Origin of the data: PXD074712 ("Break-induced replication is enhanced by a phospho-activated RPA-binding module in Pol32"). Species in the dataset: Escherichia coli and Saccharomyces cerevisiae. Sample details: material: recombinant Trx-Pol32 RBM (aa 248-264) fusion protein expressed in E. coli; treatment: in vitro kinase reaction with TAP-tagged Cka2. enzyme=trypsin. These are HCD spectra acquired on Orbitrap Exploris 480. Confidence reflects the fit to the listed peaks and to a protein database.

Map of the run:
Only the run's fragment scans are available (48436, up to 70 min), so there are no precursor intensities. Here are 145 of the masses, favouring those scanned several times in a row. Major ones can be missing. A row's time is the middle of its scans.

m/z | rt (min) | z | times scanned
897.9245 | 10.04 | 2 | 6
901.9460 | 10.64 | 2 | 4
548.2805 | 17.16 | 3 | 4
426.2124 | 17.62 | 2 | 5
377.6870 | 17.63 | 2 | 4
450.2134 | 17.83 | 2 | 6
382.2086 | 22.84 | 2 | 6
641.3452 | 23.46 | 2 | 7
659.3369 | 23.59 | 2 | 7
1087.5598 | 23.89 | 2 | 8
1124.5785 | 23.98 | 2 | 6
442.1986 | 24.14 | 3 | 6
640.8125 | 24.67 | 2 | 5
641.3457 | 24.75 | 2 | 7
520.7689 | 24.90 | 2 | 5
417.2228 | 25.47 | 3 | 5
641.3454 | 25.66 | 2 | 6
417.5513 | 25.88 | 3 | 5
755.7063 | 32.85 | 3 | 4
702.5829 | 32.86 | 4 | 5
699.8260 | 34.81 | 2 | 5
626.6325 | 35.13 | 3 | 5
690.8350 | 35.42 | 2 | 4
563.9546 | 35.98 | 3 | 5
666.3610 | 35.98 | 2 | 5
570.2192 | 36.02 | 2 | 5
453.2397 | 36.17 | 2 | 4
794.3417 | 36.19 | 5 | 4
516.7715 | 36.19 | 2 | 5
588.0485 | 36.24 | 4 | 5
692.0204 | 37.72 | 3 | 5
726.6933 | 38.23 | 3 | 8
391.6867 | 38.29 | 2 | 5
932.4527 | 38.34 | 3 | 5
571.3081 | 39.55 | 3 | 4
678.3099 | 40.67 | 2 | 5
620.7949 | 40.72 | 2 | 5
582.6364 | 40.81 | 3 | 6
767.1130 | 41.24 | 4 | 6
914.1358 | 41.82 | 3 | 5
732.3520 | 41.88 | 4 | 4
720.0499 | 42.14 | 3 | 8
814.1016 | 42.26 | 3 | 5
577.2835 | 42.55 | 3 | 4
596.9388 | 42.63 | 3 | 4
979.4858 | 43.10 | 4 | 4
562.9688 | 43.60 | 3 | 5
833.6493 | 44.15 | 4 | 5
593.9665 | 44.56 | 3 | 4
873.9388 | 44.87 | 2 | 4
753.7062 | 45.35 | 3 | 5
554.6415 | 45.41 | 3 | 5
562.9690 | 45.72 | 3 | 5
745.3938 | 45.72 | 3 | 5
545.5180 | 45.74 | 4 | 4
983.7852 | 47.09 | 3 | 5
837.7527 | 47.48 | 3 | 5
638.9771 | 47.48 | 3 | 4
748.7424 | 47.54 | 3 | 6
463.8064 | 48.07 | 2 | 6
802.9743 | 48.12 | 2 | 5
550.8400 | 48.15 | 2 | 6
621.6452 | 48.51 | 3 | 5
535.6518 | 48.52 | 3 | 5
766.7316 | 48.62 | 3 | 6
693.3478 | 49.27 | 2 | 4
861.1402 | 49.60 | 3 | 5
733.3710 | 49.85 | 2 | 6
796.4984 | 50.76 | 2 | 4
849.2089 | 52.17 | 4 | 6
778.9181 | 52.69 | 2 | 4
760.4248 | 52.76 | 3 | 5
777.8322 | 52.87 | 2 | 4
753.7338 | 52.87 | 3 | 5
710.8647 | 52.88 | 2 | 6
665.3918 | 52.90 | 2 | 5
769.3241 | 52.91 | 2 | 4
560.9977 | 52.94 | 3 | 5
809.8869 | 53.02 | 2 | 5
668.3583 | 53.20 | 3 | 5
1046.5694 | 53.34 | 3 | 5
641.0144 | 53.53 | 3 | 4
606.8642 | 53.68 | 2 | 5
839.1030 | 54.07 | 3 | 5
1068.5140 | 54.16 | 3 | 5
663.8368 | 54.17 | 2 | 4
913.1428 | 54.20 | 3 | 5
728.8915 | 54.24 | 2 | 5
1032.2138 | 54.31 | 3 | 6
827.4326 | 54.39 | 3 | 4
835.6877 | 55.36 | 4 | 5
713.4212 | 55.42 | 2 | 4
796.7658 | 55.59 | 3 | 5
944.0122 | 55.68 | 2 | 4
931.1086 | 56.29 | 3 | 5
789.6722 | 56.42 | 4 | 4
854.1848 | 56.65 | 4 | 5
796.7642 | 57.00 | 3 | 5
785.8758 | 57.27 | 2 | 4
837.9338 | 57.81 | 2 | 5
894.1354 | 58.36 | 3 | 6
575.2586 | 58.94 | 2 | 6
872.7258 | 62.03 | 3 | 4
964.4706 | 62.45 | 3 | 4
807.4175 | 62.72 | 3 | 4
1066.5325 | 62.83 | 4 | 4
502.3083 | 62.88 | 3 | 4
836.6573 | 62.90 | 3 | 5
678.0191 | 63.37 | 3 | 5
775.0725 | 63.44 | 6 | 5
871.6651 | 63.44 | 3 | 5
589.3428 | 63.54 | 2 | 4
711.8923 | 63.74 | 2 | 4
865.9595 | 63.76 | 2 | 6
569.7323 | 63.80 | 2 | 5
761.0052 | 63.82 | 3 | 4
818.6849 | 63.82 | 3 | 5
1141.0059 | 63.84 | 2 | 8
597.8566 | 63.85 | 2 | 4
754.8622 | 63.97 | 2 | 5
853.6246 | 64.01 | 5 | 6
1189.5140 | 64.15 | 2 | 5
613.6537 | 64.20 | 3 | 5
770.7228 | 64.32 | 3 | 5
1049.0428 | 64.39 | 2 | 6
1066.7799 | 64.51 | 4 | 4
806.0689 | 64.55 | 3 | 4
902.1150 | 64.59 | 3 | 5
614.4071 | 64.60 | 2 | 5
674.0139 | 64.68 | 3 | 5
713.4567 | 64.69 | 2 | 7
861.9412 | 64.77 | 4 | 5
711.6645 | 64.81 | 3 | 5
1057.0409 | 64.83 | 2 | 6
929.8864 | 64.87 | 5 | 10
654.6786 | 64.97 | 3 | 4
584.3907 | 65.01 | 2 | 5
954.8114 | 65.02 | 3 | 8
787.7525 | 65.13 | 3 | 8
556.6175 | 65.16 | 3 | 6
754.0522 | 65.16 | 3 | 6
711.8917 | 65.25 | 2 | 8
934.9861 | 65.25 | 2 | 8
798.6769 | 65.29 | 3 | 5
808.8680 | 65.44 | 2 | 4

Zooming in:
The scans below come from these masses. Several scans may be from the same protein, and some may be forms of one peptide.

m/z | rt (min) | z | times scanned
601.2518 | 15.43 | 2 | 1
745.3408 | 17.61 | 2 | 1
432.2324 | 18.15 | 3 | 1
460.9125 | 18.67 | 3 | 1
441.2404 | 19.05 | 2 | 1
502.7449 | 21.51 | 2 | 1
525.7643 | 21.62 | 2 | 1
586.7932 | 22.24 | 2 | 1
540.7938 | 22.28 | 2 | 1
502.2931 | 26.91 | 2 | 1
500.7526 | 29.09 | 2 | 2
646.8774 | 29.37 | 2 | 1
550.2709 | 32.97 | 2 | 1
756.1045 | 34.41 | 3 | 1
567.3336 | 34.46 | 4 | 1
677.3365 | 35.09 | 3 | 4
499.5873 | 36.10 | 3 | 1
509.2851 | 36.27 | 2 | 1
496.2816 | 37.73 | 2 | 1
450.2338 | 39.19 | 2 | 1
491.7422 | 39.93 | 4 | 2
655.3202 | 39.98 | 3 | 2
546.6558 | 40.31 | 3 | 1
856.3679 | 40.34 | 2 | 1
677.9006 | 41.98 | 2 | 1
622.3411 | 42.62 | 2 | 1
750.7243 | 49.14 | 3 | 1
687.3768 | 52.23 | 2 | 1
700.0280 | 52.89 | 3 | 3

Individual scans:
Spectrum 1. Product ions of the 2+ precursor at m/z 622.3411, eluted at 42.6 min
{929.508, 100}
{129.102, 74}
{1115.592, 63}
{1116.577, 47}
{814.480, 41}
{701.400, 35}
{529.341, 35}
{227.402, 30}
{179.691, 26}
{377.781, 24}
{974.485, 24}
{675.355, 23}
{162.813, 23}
Best candidate: KWDLGDIIGAR 0.99
From: Lysine--tRNA ligase, heat inducible (lysU, P0A8N6)
Interpreted peaks: y5 (529.341), y7 (701.400), y8 (814.480), y9 (929.508), y10 (1115.592)

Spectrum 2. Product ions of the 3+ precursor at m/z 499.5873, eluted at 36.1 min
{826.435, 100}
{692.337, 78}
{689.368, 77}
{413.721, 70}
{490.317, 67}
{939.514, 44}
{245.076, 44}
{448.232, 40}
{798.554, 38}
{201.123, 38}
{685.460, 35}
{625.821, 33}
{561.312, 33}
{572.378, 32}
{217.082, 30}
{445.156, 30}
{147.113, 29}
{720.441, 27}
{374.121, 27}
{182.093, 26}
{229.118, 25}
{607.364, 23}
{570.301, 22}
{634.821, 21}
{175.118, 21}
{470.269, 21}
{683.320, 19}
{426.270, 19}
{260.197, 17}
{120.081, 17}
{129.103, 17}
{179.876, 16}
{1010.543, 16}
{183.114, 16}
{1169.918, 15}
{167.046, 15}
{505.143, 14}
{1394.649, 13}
Best candidate: IDEEALHQIWSR 0.99
From: Bifunctional uridylyltransferase/uridylyl-removing enzyme (glnD, P27249)
Interpreted peaks: y1 (175.118), a2 (201.123), int DE-CO (217.082), b2 (229.118), int DE (245.076), int DEE (374.121), y6 2+ (413.721), int DEEA (445.156), y3 (448.232), y7 2+ (470.269), y4 (561.312), y9 2+ (570.301), y10-H2O 2+ (625.821), y10 2+ (634.821), y11-H2O 2+ (683.320), y5 (689.368), y11 2+ (692.337), y6 (826.435), y7 (939.514), y8 (1010.543)

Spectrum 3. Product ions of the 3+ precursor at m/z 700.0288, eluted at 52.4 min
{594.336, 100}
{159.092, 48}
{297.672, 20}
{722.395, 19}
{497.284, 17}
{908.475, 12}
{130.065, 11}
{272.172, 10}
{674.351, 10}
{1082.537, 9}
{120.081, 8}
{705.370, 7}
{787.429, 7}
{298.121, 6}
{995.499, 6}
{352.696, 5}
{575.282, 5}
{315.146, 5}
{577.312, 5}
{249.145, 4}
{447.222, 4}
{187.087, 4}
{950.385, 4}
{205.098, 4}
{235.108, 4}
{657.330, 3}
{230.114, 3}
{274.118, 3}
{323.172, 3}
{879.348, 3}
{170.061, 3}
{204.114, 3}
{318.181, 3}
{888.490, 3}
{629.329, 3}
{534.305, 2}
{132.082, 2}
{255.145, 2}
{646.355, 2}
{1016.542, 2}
Best candidate: FGLEQVLTQSSWQPPQPR 0.99
From: Bifunctional uridylyltransferase/uridylyl-removing enzyme (glnD, P27249)
Interpreted peaks: immonium F (120.081), immonium W (159.092), b2-H2O (187.087), b2 (205.098), int TQ (230.114), y4 2+ (249.145), y2-NH3 (255.145), y2 (272.172), int SW (274.118), y5 2+ (297.672), int WQ (315.146), b3 (318.181), int QPP (323.172), b4 (447.222), y4 (497.284), b5 (575.282), y5-NH3 (577.312), y5 (594.336), a6 (646.355), b6-NH3 (657.330), b6 (674.351), y6-NH3 (705.370), y6 (722.395), b7 (787.429), b8 (888.490), y7 (908.475), y8 (995.499), b9 (1016.542), y9 (1082.537)

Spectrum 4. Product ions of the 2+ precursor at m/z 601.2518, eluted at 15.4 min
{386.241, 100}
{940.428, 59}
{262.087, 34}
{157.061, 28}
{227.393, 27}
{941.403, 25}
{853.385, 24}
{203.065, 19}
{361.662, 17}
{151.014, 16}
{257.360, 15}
Best candidate: TC(cam)SSC(cam)GYPAAK 0.90
From: Large ribosomal subunit protein eL37A (RPL37A, P49166, Saccharomyces cerevisiae)
Interpreted peaks: b2 (262.087), y4 (386.241), y8 (853.385), y9 (940.428)

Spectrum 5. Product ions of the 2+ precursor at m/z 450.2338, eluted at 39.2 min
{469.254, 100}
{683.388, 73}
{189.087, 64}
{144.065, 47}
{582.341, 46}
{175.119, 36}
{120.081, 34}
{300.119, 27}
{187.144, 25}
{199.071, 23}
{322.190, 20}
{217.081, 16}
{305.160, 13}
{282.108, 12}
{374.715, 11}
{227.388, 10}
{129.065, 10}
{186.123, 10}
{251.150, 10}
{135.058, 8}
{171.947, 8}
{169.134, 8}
Best candidate: DTTIFFR 0.99
From: Biopolymer transport protein ExbD (exbD, P0ABV4)
Interpreted peaks: immonium F (120.081), y1 (175.119), a2 (189.087), b2-H2O (199.071), b2 (217.081), b3-H2O (300.119), y2-NH3 (305.160), y2 (322.190), y3 (469.254), y4 (582.341), y5 (683.388)

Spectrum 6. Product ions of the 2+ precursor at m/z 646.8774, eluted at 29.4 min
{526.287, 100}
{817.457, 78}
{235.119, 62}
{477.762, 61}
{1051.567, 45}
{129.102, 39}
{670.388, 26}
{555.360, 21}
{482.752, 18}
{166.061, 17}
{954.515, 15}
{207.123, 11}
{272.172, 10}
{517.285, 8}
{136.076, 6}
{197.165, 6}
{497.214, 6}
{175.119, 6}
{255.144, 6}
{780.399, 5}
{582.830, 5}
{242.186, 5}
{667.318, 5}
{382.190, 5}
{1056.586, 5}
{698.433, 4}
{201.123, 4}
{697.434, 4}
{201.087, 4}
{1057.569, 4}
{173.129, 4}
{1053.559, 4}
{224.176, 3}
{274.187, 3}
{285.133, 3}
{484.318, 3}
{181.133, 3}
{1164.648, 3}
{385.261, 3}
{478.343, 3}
Best candidate: KLPHFDAVIPR 0.99
From: Ribosomal protein bS6--L-glutamate ligase (rimK, P0C0U5)
Interpreted peaks: y1 (175.119), int PH-CO (207.123), b2-H2O (224.176), int PH (235.119), b2 (242.186), y2-NH3 (255.144), y2 (272.172), int HF (285.133), int PHF (382.190), y8 2+ (477.762), int PHFD (497.214), y9-H2O 2+ (517.285), y9 2+ (526.287), y5 (555.360), y10 2+ (582.830), int PHFDAV (667.318), y6 (670.388), y7 (817.457), y8 (954.515), y9 (1051.567), y10 (1164.648)

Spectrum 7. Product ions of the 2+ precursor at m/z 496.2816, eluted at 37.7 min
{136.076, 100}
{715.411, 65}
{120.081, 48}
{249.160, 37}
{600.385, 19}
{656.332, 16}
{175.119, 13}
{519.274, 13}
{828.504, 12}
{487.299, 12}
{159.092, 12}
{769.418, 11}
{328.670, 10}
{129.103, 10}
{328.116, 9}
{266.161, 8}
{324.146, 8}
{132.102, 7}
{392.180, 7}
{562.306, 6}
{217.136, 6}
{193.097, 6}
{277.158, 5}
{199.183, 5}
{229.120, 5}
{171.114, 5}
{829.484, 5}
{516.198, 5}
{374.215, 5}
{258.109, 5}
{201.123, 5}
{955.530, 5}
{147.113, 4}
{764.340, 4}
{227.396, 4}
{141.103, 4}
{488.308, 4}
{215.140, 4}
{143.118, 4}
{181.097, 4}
Best candidate: YLDLLQAR 0.99
From: RecBCD enzyme subunit RecD (recD, P04993)
Interpreted peaks: immonium Y (136.076), y1 (175.119), int LD-CO (201.123), int LD (229.120), a2 (249.160), b2 (277.158), y3 (374.215), b3 (392.180), y4 (487.299), y5 (600.385), y6 (715.411), y7 (828.504)
Further peaks fit a co-eluting peptide: TPDDSFLEWHKPASVLHNMVR (5+), giving b5 (516.198), y4 (519.274), y5 (656.332), y6 (769.418)

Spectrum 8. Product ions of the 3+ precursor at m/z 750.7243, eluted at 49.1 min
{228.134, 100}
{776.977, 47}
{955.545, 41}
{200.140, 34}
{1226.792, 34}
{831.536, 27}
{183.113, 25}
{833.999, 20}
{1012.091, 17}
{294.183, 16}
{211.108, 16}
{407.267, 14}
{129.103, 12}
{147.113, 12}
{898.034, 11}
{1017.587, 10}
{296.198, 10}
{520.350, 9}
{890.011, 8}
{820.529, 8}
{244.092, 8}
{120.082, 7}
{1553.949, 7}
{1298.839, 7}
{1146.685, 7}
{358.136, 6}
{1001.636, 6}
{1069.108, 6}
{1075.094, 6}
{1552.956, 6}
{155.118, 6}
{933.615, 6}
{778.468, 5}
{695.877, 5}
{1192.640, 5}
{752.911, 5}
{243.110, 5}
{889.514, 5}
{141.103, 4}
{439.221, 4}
Best candidate: no peptide assigned

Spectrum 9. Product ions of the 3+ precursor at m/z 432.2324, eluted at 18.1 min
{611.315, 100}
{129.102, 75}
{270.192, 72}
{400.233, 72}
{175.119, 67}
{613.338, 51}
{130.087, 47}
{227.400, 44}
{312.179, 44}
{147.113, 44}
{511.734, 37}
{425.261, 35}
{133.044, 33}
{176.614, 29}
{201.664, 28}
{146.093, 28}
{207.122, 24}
Best candidate: RIPEDASTLHR 0.99
From: RecBCD enzyme subunit RecD (recD, P04993)
Interpreted peaks: y1 (175.119), b2 (270.192), y2 (312.179), y3 (425.261), b5 (611.315), y5 (613.338)

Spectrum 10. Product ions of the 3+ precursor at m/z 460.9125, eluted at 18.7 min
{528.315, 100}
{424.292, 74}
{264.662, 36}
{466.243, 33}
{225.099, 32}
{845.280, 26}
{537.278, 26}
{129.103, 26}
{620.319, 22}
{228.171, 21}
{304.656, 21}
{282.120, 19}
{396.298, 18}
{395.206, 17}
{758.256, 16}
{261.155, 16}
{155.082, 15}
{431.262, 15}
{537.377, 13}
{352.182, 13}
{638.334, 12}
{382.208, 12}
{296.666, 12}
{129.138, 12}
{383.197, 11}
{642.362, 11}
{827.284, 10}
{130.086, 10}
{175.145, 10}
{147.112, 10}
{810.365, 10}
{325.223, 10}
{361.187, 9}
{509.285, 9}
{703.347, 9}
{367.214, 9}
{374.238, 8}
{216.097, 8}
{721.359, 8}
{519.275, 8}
Best candidate: SHGIAATTNPGLNK 0.99
From: Alkaline phosphatase isozyme conversion protein (iap, P10423)
Interpreted peaks: y1-H2O (129.103), y1-NH3 (130.086), y1 (147.112), int PG (155.082), int TN (216.097), b2 (225.099), y2 (261.155), y5 2+ (264.662), b3 (282.120), b8-H2O 2+ (361.187), y3 (374.238), int NPGL (382.208), b4 (395.206), y4 (431.262), b5 (466.243), a6 (509.285), b6-H2O (519.275), y5 (528.315), b6 (537.278), b7-H2O (620.319), b7 (638.334), y6 (642.362), b8-H2O (721.359)

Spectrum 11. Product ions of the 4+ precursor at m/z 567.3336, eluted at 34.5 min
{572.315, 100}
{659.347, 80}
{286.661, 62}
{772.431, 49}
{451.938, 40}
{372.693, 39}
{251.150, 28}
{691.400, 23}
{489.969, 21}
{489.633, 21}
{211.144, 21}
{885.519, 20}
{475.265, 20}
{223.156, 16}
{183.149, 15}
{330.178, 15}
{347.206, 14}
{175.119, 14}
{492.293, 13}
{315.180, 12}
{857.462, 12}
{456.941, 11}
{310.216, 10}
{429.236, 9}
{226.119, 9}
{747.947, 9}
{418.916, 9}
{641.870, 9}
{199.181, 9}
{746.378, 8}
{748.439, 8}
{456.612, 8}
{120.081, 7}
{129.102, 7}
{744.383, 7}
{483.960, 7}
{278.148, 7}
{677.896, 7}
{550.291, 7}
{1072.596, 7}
Best candidate: HLLQHDLSKPLVLLSPQATR 0.99
From: Bifunctional uridylyltransferase/uridylyl-removing enzyme (glnD, P27249)
Interpreted peaks: y1 (175.119), int PL-CO (183.149), int PL (211.144), a2 (223.156), int PQ (226.119), b2 (251.150), y5-NH3 2+ (278.148), y5 2+ (286.661), b5 2+ (315.180), y6 2+ (330.178), y3 (347.206), b6 2+ (372.693), b7 2+ (429.236), y4 (475.265), b4 (492.293), y5 (572.315), b11 2+ (641.870), y6 (659.347), b12 2+ (691.400), b6 (744.383), b13 2+ (747.947), y7 (772.431), b7 (857.462), y8 (885.519), b9 (1072.596)

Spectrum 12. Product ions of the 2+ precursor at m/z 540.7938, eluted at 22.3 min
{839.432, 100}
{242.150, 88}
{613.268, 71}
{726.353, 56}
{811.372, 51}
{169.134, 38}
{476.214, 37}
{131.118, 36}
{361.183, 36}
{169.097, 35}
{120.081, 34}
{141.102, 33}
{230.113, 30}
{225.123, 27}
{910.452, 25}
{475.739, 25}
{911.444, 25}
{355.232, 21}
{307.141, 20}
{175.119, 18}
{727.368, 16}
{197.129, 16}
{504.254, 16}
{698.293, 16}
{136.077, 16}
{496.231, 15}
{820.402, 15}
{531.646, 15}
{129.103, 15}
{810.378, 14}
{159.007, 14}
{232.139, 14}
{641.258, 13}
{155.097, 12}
Best candidate: LQLLHDEGR 0.99
From: Protein YciI (yciI, P0AB55)
Interpreted peaks: y1 (175.119), b2-NH3 (225.123), y2 (232.139), b2 (242.150), y5 2+ (307.141), b3 (355.232), y3 (361.183), y8-NH3 2+ (475.739), y4 (476.214), y5 (613.268), y6 (726.353), y7 (839.432)

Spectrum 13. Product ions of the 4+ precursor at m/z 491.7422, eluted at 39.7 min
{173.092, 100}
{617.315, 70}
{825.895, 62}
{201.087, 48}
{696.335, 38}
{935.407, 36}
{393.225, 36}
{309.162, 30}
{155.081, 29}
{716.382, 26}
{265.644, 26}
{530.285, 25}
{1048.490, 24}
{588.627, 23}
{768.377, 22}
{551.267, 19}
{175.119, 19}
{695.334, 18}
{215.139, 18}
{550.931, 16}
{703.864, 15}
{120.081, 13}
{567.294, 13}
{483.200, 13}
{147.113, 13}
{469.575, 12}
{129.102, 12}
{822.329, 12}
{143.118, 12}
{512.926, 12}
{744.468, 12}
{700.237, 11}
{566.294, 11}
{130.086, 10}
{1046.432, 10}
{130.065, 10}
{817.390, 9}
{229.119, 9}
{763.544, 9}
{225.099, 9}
Best candidate: AELDEYREELVSHFAR 0.99
From: Z-ring associated protein G (zapG, P0ADW5)
Interpreted peaks: immonium F (120.081), a2 (173.092), y1 (175.119), b2 (201.087), int SH (225.099), int LD (229.119), y4 2+ (265.644), y5 2+ (309.162), y3 (393.225), y11 3+ (469.575), y4 (530.285), y13 3+ (550.931), y13 3+ isotope (551.267), y14 3+ (588.627), y5 (617.315), y11 2+ (703.864), y6 (716.382), y12 2+ (768.377), y13-NH3 2+ (817.390), y13 2+ (825.895)

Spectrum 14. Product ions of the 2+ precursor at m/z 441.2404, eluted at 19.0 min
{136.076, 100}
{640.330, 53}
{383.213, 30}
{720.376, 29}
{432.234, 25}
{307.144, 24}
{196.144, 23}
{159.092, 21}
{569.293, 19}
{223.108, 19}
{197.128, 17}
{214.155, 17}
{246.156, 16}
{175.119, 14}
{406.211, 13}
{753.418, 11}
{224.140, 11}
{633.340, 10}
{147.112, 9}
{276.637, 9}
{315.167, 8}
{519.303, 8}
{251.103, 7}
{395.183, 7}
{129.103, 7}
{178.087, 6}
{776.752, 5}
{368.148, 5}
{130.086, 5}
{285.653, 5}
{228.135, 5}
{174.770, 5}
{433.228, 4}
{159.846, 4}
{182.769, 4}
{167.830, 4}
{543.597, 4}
Best candidate: QLAWHAR 0.99
From: Bifunctional uridylyltransferase/uridylyl-removing enzyme (glnD, P27249)
Interpreted peaks: immonium W (159.092), y1 (175.119), a2 (214.155), b2-H2O (224.140), y2 (246.156), y4-NH3 2+ (276.637), y3 (383.213), int AWH (395.183), parent-H2O 2+ (432.234), y4 (569.293), y5 (640.330), y6 (753.418)

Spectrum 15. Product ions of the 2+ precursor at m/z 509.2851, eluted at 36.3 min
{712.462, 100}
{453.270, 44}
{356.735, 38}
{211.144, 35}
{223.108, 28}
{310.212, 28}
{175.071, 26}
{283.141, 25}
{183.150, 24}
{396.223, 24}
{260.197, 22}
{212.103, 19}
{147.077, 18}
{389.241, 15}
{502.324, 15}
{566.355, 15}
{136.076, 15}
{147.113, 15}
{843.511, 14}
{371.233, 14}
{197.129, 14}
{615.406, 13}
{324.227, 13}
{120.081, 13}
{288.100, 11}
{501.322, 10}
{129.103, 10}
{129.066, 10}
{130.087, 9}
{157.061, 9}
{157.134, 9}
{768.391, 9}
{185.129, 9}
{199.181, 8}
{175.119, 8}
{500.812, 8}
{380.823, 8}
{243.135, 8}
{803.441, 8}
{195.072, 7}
Best candidate: SSMPIIELK 0.99
From: NMN amidohydrolase-like protein YfaY (yfaY, P77808)
Interpreted peaks: y1-H2O (129.103), y1-NH3 (130.087), a2 (147.077), y1 (147.113), b2-H2O (157.061), b2 (175.071), int PI-CO (183.150), int PI (211.144), int IE (243.135), y2 (260.197), b3-H2O (288.100), int PII (324.227), y6 2+ (356.735), y3-H2O (371.233), y3 (389.241), int PIIE (453.270), y4 (502.324), int PIIEL (566.355), y5 (615.406), y6 (712.462), y7 (843.511)

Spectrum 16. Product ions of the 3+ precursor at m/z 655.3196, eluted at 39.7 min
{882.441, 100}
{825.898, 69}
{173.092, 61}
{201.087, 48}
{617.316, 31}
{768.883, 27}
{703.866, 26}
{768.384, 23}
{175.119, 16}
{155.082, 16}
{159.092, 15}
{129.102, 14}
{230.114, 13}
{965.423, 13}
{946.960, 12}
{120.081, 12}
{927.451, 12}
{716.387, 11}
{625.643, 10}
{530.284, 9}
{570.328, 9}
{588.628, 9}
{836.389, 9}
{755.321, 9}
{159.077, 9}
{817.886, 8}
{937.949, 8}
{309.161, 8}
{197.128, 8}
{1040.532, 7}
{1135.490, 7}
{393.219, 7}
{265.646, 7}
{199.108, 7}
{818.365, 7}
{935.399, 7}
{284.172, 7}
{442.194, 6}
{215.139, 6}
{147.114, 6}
Same neutral mass as scan 13, at another charge and at about the same time. Shared peaks include scan 13's y4 2+, y5, y5 2+, y6, y11 2+, y12 2+, y13 2+ and y14 3+.
Best candidate: AELDEYREELVSHFAR 0.99
From: Z-ring associated protein G (zapG, P0ADW5)
Interpreted peaks: immonium F (120.081), a2 (173.092), y1 (175.119), b2 (201.087), y4 2+ (265.646), y5 2+ (309.161), y4 (530.284), y14 3+ (588.628), y5 (617.316), y11 2+ (703.866), y6 (716.387), y12 2+ (768.384), y12 2+ isotope (768.883), y13 2+ (825.898), y14 2+ (882.441), y15-H2O 2+ (937.949), y15 2+ (946.960), b9 (1135.490)

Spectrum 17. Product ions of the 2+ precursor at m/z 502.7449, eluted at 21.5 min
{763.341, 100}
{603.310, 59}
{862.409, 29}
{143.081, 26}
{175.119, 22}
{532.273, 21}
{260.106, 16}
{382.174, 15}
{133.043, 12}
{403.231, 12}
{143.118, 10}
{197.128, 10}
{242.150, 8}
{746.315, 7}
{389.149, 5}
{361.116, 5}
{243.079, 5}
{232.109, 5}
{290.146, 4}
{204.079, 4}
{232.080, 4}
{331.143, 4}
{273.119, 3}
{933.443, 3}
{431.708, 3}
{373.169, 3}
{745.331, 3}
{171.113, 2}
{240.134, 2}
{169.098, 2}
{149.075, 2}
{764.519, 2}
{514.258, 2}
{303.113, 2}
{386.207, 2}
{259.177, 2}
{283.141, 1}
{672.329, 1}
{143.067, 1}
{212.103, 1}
Best candidate: AAVC(cam)AELDR 0.99
From: Bifunctional uridylyltransferase/uridylyl-removing enzyme (glnD, P27249)
Interpreted peaks: immonium C(cam) (133.043), b2 (143.081), int AV-CO (143.118), int AV (171.113), y1 (175.119), b3 (242.150), int VC(cam) (260.106), y2-NH3 (273.119), y2 (290.146), int AVC(cam) (331.143), int C(cam)AE (361.116), y6-H2O 2+ (373.169), y6 2+ (382.174), y3-NH3 (386.207), y3 (403.231), y7 2+ (431.708), y4-H2O (514.258), y4 (532.273), y5 (603.310), y6-H2O (745.331), y6-NH3 (746.315), y6 (763.341), y7 (862.409), y8 (933.443)

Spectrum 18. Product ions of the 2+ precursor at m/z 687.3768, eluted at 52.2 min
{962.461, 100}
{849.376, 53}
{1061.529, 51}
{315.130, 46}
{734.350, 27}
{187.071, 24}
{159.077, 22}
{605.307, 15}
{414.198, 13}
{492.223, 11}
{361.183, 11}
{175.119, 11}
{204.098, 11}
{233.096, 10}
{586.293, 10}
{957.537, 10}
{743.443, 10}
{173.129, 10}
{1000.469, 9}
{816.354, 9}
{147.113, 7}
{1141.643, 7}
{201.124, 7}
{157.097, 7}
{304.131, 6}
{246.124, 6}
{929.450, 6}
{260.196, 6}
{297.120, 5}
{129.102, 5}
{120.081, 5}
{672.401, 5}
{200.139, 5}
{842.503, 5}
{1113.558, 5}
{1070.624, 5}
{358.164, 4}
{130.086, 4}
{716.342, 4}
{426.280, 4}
Best candidate: TMALDVAGVDILR 0.90
From: Ribosomal protein bS6--L-glutamate ligase (rimK, P0C0U5)
Interpreted peaks: y1 (175.119), b2 (233.096), b3 (304.131), y6 (672.401), y7 (743.443), y8 (842.503), y9 (957.537), y10 (1070.624), y11 (1141.643)

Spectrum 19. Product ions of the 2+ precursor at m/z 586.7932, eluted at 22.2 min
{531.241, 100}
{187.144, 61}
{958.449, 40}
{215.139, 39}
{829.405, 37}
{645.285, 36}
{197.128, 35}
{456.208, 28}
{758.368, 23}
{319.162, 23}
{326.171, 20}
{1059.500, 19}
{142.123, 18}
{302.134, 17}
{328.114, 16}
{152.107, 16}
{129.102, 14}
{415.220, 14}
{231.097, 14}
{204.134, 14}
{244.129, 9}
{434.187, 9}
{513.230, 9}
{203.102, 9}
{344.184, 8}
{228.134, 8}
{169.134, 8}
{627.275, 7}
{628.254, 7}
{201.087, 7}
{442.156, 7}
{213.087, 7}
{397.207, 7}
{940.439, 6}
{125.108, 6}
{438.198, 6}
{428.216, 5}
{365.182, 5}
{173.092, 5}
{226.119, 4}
Best candidate: LTEALNPN(deam)DKG 0.99
From: Bifunctional uridylyltransferase/uridylyl-removing enzyme (glnD, P27249)
Interpreted peaks: int EA-CO (173.092), a2 (187.144), b2-H2O (197.128), int EA (201.087), int TE-CO (203.102), y2 (204.134), int PN(deam) (213.087), b2 (215.139), int LN (228.134), int TE (231.097), int DK (244.129), y3-NH3 (302.134), y3 (319.162), b3-H2O (326.171), int PN(deam)D (328.114), b3 (344.184), b4-H2O (397.207), b4 (415.220), int EALN (428.216), y4 (434.187), int NPN(deam)D (442.156), int PN(deam)DK (456.208), y5-H2O (513.230), y5 (531.241), y6-H2O (627.275), y6-NH3 (628.254), y6 (645.285), y7 (758.368), y8 (829.405), y9-H2O (940.439), y9 (958.449), y10 (1059.500)

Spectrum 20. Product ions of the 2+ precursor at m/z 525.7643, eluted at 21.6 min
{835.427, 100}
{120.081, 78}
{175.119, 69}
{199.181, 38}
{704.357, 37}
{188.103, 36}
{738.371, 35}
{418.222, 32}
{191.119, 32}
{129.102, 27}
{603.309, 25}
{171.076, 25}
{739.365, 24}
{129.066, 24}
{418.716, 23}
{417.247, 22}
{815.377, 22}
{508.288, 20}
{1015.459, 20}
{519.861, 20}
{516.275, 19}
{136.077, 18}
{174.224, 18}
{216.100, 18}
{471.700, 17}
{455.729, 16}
Best candidate: NTPTEYGIR 0.95
From: Alkaline phosphatase isozyme conversion protein (iap, P10423)
Interpreted peaks: immonium Y (136.077), y1 (175.119), a2 (188.103), b2 (216.100), y7 2+ (418.222), y4 (508.288), y6 (738.371), y7 (835.427)

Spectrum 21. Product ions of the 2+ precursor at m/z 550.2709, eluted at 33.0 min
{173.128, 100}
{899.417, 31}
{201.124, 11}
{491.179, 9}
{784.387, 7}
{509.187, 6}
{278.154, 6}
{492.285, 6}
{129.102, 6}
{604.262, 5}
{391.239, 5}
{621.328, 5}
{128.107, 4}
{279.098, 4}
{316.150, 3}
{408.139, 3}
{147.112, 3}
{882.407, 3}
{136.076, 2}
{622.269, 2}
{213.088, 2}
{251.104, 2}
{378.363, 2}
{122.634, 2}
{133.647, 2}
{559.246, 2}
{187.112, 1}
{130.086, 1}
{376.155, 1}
Best candidate: TVDYETLMK 0.99
From: Biopolymer transport protein ExbD (exbD, P0ABV4)
Interpreted peaks: y1-H2O (129.102), y1-NH3 (130.086), immonium Y (136.076), y1 (147.112), a2 (173.128), b2 (201.124), int DY-CO (251.104), y2 (278.154), int DY (279.098), b3 (316.150), y3 (391.239), int DYE (408.139), y4 (492.285), int DYET (509.187), y5 (621.328), y6 (784.387), y7 (899.417)

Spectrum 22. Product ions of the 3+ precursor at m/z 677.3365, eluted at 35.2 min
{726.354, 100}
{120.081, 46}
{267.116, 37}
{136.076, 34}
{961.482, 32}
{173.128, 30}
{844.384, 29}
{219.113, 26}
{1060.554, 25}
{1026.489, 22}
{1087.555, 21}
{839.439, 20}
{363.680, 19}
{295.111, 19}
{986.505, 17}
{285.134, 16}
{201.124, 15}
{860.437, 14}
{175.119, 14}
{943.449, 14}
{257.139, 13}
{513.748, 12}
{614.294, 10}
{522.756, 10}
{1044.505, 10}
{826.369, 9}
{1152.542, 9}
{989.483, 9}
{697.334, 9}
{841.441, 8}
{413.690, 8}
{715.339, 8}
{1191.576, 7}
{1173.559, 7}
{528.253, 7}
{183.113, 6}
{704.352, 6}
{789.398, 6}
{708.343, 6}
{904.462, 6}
Best candidate: HFTVETEVTFLPTHTDR 0.99
From: Bifunctional uridylyltransferase/uridylyl-removing enzyme (glnD, P27249)
Interpreted peaks: immonium F (120.081), int TV-CO (173.128), y1 (175.119), int TV-H2O (183.113), int TV (201.124), a2 (257.139), b2 (285.134), y6 2+ (363.680), b7-H2O 2+ (413.690), b9-H2O 2+ (513.748), b9 2+ (522.756), y4 (528.253), b5 (614.294), b6-H2O (697.334), y6-H2O (708.343), b6 (715.339), y6 (726.354), b7-H2O (826.369), y7 (839.439), b7 (844.384), b8 (943.449), y8 (986.505), b9-H2O (1026.489), b9 (1044.505), y9 (1087.555), b10-H2O (1173.559), b10 (1191.576)

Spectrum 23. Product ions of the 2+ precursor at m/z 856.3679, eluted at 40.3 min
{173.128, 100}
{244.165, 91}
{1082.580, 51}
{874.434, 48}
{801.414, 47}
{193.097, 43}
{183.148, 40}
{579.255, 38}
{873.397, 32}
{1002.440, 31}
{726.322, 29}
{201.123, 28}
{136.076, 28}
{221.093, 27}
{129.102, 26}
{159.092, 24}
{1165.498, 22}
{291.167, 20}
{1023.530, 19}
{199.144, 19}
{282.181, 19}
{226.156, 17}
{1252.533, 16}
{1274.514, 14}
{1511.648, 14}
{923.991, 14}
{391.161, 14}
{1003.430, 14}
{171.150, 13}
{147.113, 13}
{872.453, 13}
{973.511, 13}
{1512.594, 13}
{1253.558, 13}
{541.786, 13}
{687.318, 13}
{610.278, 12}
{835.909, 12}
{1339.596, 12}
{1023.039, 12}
Best candidate: SLGDSSYEFFC(cam)QSGK 0.99
From: Sulfite reductase [NADPH] flavoprotein alpha-component (cysJ, Q8X7U1)
Interpreted peaks: y1-H2O (129.102), immonium Y (136.076), y1 (147.113), a2 (173.128), b2 (201.123), y3 (291.167), y5 (579.255), y6 (726.322), y7 (873.397), y8 (1002.440), y9 (1165.498), y10 (1252.533)

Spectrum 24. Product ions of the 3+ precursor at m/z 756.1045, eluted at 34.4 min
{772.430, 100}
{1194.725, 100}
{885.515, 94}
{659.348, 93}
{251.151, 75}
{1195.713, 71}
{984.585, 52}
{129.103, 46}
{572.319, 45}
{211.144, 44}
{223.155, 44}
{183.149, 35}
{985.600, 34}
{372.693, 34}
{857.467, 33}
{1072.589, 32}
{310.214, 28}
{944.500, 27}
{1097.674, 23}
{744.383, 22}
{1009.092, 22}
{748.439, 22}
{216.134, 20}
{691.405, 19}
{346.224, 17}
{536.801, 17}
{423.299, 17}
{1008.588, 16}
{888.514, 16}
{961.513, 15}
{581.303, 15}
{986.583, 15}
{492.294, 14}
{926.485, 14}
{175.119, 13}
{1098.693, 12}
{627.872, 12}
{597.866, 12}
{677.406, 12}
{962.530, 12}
Same neutral mass as scan 11, at another charge and at about the same time. The peaks in common include scan 11's b7, b9, b12 2+, y1, y5, y6, y7 and y8.
Best candidate: HLLQHDLSKPLVLLSPQATR 0.99
From: Bifunctional uridylyltransferase/uridylyl-removing enzyme (glnD, P27249)
Interpreted peaks: y1 (175.119), int PL-CO (183.149), int PL (211.144), int SK (216.134), a2 (223.155), b2 (251.151), int PLV (310.214), b3-H2O (346.224), b6 2+ (372.693), int PLVL (423.299), b4 (492.294), b9 2+ (536.801), y5 (572.319), y11 2+ (597.866), y6 (659.348), b12 2+ (691.405), b6 (744.383), y7 (772.430), b7 (857.467), y8 (885.515), b8-H2O (926.485), b8 (944.500), y9 (984.585), y18 2+ (1008.588), y18 2+ isotope (1009.092), b9 (1072.589), y10 (1097.674), y11 (1194.725)

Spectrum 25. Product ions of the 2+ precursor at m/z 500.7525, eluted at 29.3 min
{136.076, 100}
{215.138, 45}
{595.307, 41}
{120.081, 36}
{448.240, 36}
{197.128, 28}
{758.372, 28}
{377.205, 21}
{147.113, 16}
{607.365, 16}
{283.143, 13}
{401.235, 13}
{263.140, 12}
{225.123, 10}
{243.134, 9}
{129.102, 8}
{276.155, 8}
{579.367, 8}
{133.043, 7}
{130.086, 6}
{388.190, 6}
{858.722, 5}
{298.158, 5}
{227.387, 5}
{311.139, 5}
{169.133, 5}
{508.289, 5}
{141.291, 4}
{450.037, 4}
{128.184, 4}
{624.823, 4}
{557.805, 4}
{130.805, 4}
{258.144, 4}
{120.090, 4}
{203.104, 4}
Best candidate: ELYFATEK 0.99
From: Bifunctional uridylyltransferase/uridylyl-removing enzyme (glnD, P27249)
Interpreted peaks: immonium F (120.081), y1-H2O (129.102), y1-NH3 (130.086), immonium Y (136.076), y1 (147.113), a2 (215.138), b2-H2O (225.123), b2 (243.134), y2-H2O (258.144), y2 (276.155), int YF-CO (283.143), y5 2+ (298.158), int YF (311.139), y3 (377.205), b3-H2O (388.190), y4 (448.240), y5 (595.307), y6 (758.372)

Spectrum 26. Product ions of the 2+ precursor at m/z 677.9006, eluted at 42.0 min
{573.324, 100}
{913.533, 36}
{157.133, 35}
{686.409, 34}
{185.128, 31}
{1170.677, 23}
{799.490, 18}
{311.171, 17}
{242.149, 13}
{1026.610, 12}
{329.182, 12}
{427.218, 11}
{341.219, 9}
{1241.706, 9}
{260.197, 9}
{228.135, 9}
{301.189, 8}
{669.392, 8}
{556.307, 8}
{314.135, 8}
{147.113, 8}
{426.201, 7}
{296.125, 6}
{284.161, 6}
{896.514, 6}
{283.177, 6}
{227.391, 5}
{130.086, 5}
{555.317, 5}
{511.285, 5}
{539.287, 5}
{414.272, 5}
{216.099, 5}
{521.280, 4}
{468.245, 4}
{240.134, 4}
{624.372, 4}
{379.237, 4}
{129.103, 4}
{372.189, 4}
Best candidate: IAGSINLLPSEIK 0.99
From: Uncharacterized protein YibN (yibN, P0AG29)
Interpreted peaks: y1-H2O (129.103), y1-NH3 (130.086), y1 (147.113), a2 (157.133), b2 (185.128), int AGS (216.099), int IN (228.135), b3 (242.149), y2 (260.197), int PSE-H2O (296.125), a4 (301.189), b4-H2O (311.171), int PSE (314.135), b4 (329.182), int INL (341.219), int GSIN (372.189), int LPSE (427.218), b6-NH3 (539.287), y5-H2O (555.317), b6 (556.307), y5 (573.324), b7 (669.392), y6 (686.409), y7 (799.490), y8-NH3 (896.514), y8 (913.533), y9 (1026.610), y11 (1170.677), y12 (1241.706)

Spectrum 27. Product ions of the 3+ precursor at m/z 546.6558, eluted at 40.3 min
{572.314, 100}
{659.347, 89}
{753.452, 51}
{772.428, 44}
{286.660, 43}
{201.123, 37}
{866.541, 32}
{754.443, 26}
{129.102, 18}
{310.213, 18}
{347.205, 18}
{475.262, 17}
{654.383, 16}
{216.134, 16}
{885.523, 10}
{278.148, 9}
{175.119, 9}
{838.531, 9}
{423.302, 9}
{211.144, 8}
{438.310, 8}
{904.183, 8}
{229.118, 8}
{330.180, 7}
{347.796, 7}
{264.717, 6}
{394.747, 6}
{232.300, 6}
Against scan 24, the neutral mass is about 628.35 Da lighter. The peaks in common include scan 24's y1, y5, y6, y7 and y8. Moved by the same mass: that scan's b7 to 229.118 (b2 here).
Best candidate: DLSKPLVLLSPQATR 0.99
From: Bifunctional uridylyltransferase/uridylyl-removing enzyme (glnD, P27249)
Interpreted peaks: y1 (175.119), a2 (201.123), int PL (211.144), int SK (216.134), b2 (229.118), y5-NH3 2+ (278.148), y5 2+ (286.660), int PLV (310.213), y6 2+ (330.180), y3 (347.205), int KPLV (438.310), y4 (475.262), y5 (572.314), b6 (654.383), y6 (659.347), b7 (753.452), y7 (772.428), b8 (866.541), y8 (885.523)

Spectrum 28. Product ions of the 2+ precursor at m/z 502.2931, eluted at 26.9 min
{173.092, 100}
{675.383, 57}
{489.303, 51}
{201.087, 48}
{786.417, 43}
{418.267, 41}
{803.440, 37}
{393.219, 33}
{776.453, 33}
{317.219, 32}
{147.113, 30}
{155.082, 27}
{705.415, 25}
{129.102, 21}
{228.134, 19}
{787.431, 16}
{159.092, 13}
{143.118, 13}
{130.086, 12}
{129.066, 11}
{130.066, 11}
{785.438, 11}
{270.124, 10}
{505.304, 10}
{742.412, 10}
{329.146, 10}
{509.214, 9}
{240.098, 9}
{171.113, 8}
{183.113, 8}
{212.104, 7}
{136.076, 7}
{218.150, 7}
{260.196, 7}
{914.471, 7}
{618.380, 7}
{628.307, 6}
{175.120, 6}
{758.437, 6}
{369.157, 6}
Best candidate: GAVASLTSVAK 0.99
From: Formate acetyltransferase 1 (pflB, P09373) (or a close relative)
Interpreted peaks: b2 (129.066), y1-H2O (129.102), y1-NH3 (130.086), y1 (147.113), y2 (218.150), b3 (228.134), y3 (317.219), y5 (505.304), y6 (618.380), y7 (705.415), y8-H2O (758.437), y8 (776.453)
Further peaks fit a co-eluting peptide: AEQWATGLK (2+), giving b2 (201.087), y2 (260.196), b3 (329.146), y4 (418.267), y5 (489.303), y6 (675.383), y7 (803.440)

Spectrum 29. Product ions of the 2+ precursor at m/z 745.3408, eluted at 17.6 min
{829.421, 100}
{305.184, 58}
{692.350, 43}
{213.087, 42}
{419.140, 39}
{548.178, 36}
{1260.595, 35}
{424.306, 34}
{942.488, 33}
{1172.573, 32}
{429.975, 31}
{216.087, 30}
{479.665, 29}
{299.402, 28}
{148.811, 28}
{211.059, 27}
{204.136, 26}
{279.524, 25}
Best candidate: (ac)-STSDDIHNTTATGK 0.90
From: Catalase-peroxidase 1 (katG1, Q7A978) (or a close relative)
Interpreted peaks: y2 (204.136), b2-H2O (213.087), y3 (305.184), b5 (548.178), y7 (692.350), y8 (829.421), y9 (942.488), y11 (1172.573)

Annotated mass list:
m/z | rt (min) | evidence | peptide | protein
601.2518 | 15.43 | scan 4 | TC(cam)SSC(cam)GYPAAK | RPL37A
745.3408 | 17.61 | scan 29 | (ac)-STSDDIHNTTATGK | katG1 (or a close relative)
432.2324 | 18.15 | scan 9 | RIPEDASTLHR | recD
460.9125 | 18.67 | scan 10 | SHGIAATTNPGLNK | iap
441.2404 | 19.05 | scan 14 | QLAWHAR | glnD
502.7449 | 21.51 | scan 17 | AAVC(cam)AELDR | glnD
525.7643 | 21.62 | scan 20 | NTPTEYGIR | iap
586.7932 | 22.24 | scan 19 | LTEALNPN(deam)DKG | glnD
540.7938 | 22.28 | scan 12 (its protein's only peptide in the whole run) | LQLLHDEGR | yciI (rests on one peptide)
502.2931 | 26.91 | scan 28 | GAVASLTSVAK | pflB (or a close relative)
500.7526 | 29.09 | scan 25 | ELYFATEK | glnD
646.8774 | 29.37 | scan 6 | KLPHFDAVIPR | rimK
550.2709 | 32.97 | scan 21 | TVDYETLMK | exbD
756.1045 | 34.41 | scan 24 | HLLQHDLSKPLVLLSPQATR | glnD
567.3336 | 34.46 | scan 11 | HLLQHDLSKPLVLLSPQATR | glnD
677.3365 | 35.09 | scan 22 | HFTVETEVTFLPTHTDR | glnD
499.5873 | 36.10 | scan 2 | IDEEALHQIWSR | glnD
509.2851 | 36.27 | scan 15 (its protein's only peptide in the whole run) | SSMPIIELK | yfaY (rests on one peptide)
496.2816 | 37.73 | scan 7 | YLDLLQAR | recD
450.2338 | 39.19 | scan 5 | DTTIFFR | exbD
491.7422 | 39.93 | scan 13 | AELDEYREELVSHFAR | zapG
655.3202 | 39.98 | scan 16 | AELDEYREELVSHFAR | zapG
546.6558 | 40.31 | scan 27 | DLSKPLVLLSPQATR | glnD
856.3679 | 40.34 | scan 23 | SLGDSSYEFFC(cam)QSGK | cysJ
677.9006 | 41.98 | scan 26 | IAGSINLLPSEIK | yibN
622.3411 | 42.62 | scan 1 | KWDLGDIIGAR | lysU
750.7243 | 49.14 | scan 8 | no label | -
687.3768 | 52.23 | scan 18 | TMALDVAGVDILR | rimK
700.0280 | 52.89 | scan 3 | FGLEQVLTQSSWQPPQPR | glnD

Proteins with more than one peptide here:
- Scans 2, 3, 11, 14, 17, 19, 22, 24, 25 and 27: 9 peptides of Bifunctional uridylyltransferase/uridylyl-removing enzyme (glnD, P27249). These scans cover residues 616-623, 655-666, 679-705, 722-730, 772-789, 797-813 and 880-890 of its 890 residues.
- Scans 5 and 21: 2 peptides of Biopolymer transport protein ExbD (exbD, P0ABV4). These scans cover residues 99-105 and 109-117 of its 141 residues.
- Scans 6 and 18: 2 peptides of Ribosomal protein bS6--L-glutamate ligase (rimK, P0C0U5). These scans cover residues 54-64 and 239-251 of its 300 residues.
- Scans 7 and 9: 2 peptides of RecBCD enzyme subunit RecD (recD, P04993). These scans cover residues 232-242 and 418-425 of its 608 residues.
- Scans 10 and 20: 2 peptides of Alkaline phosphatase isozyme conversion protein (iap, P10423). These scans cover residues 160-168 and 238-251 of its 345 residues.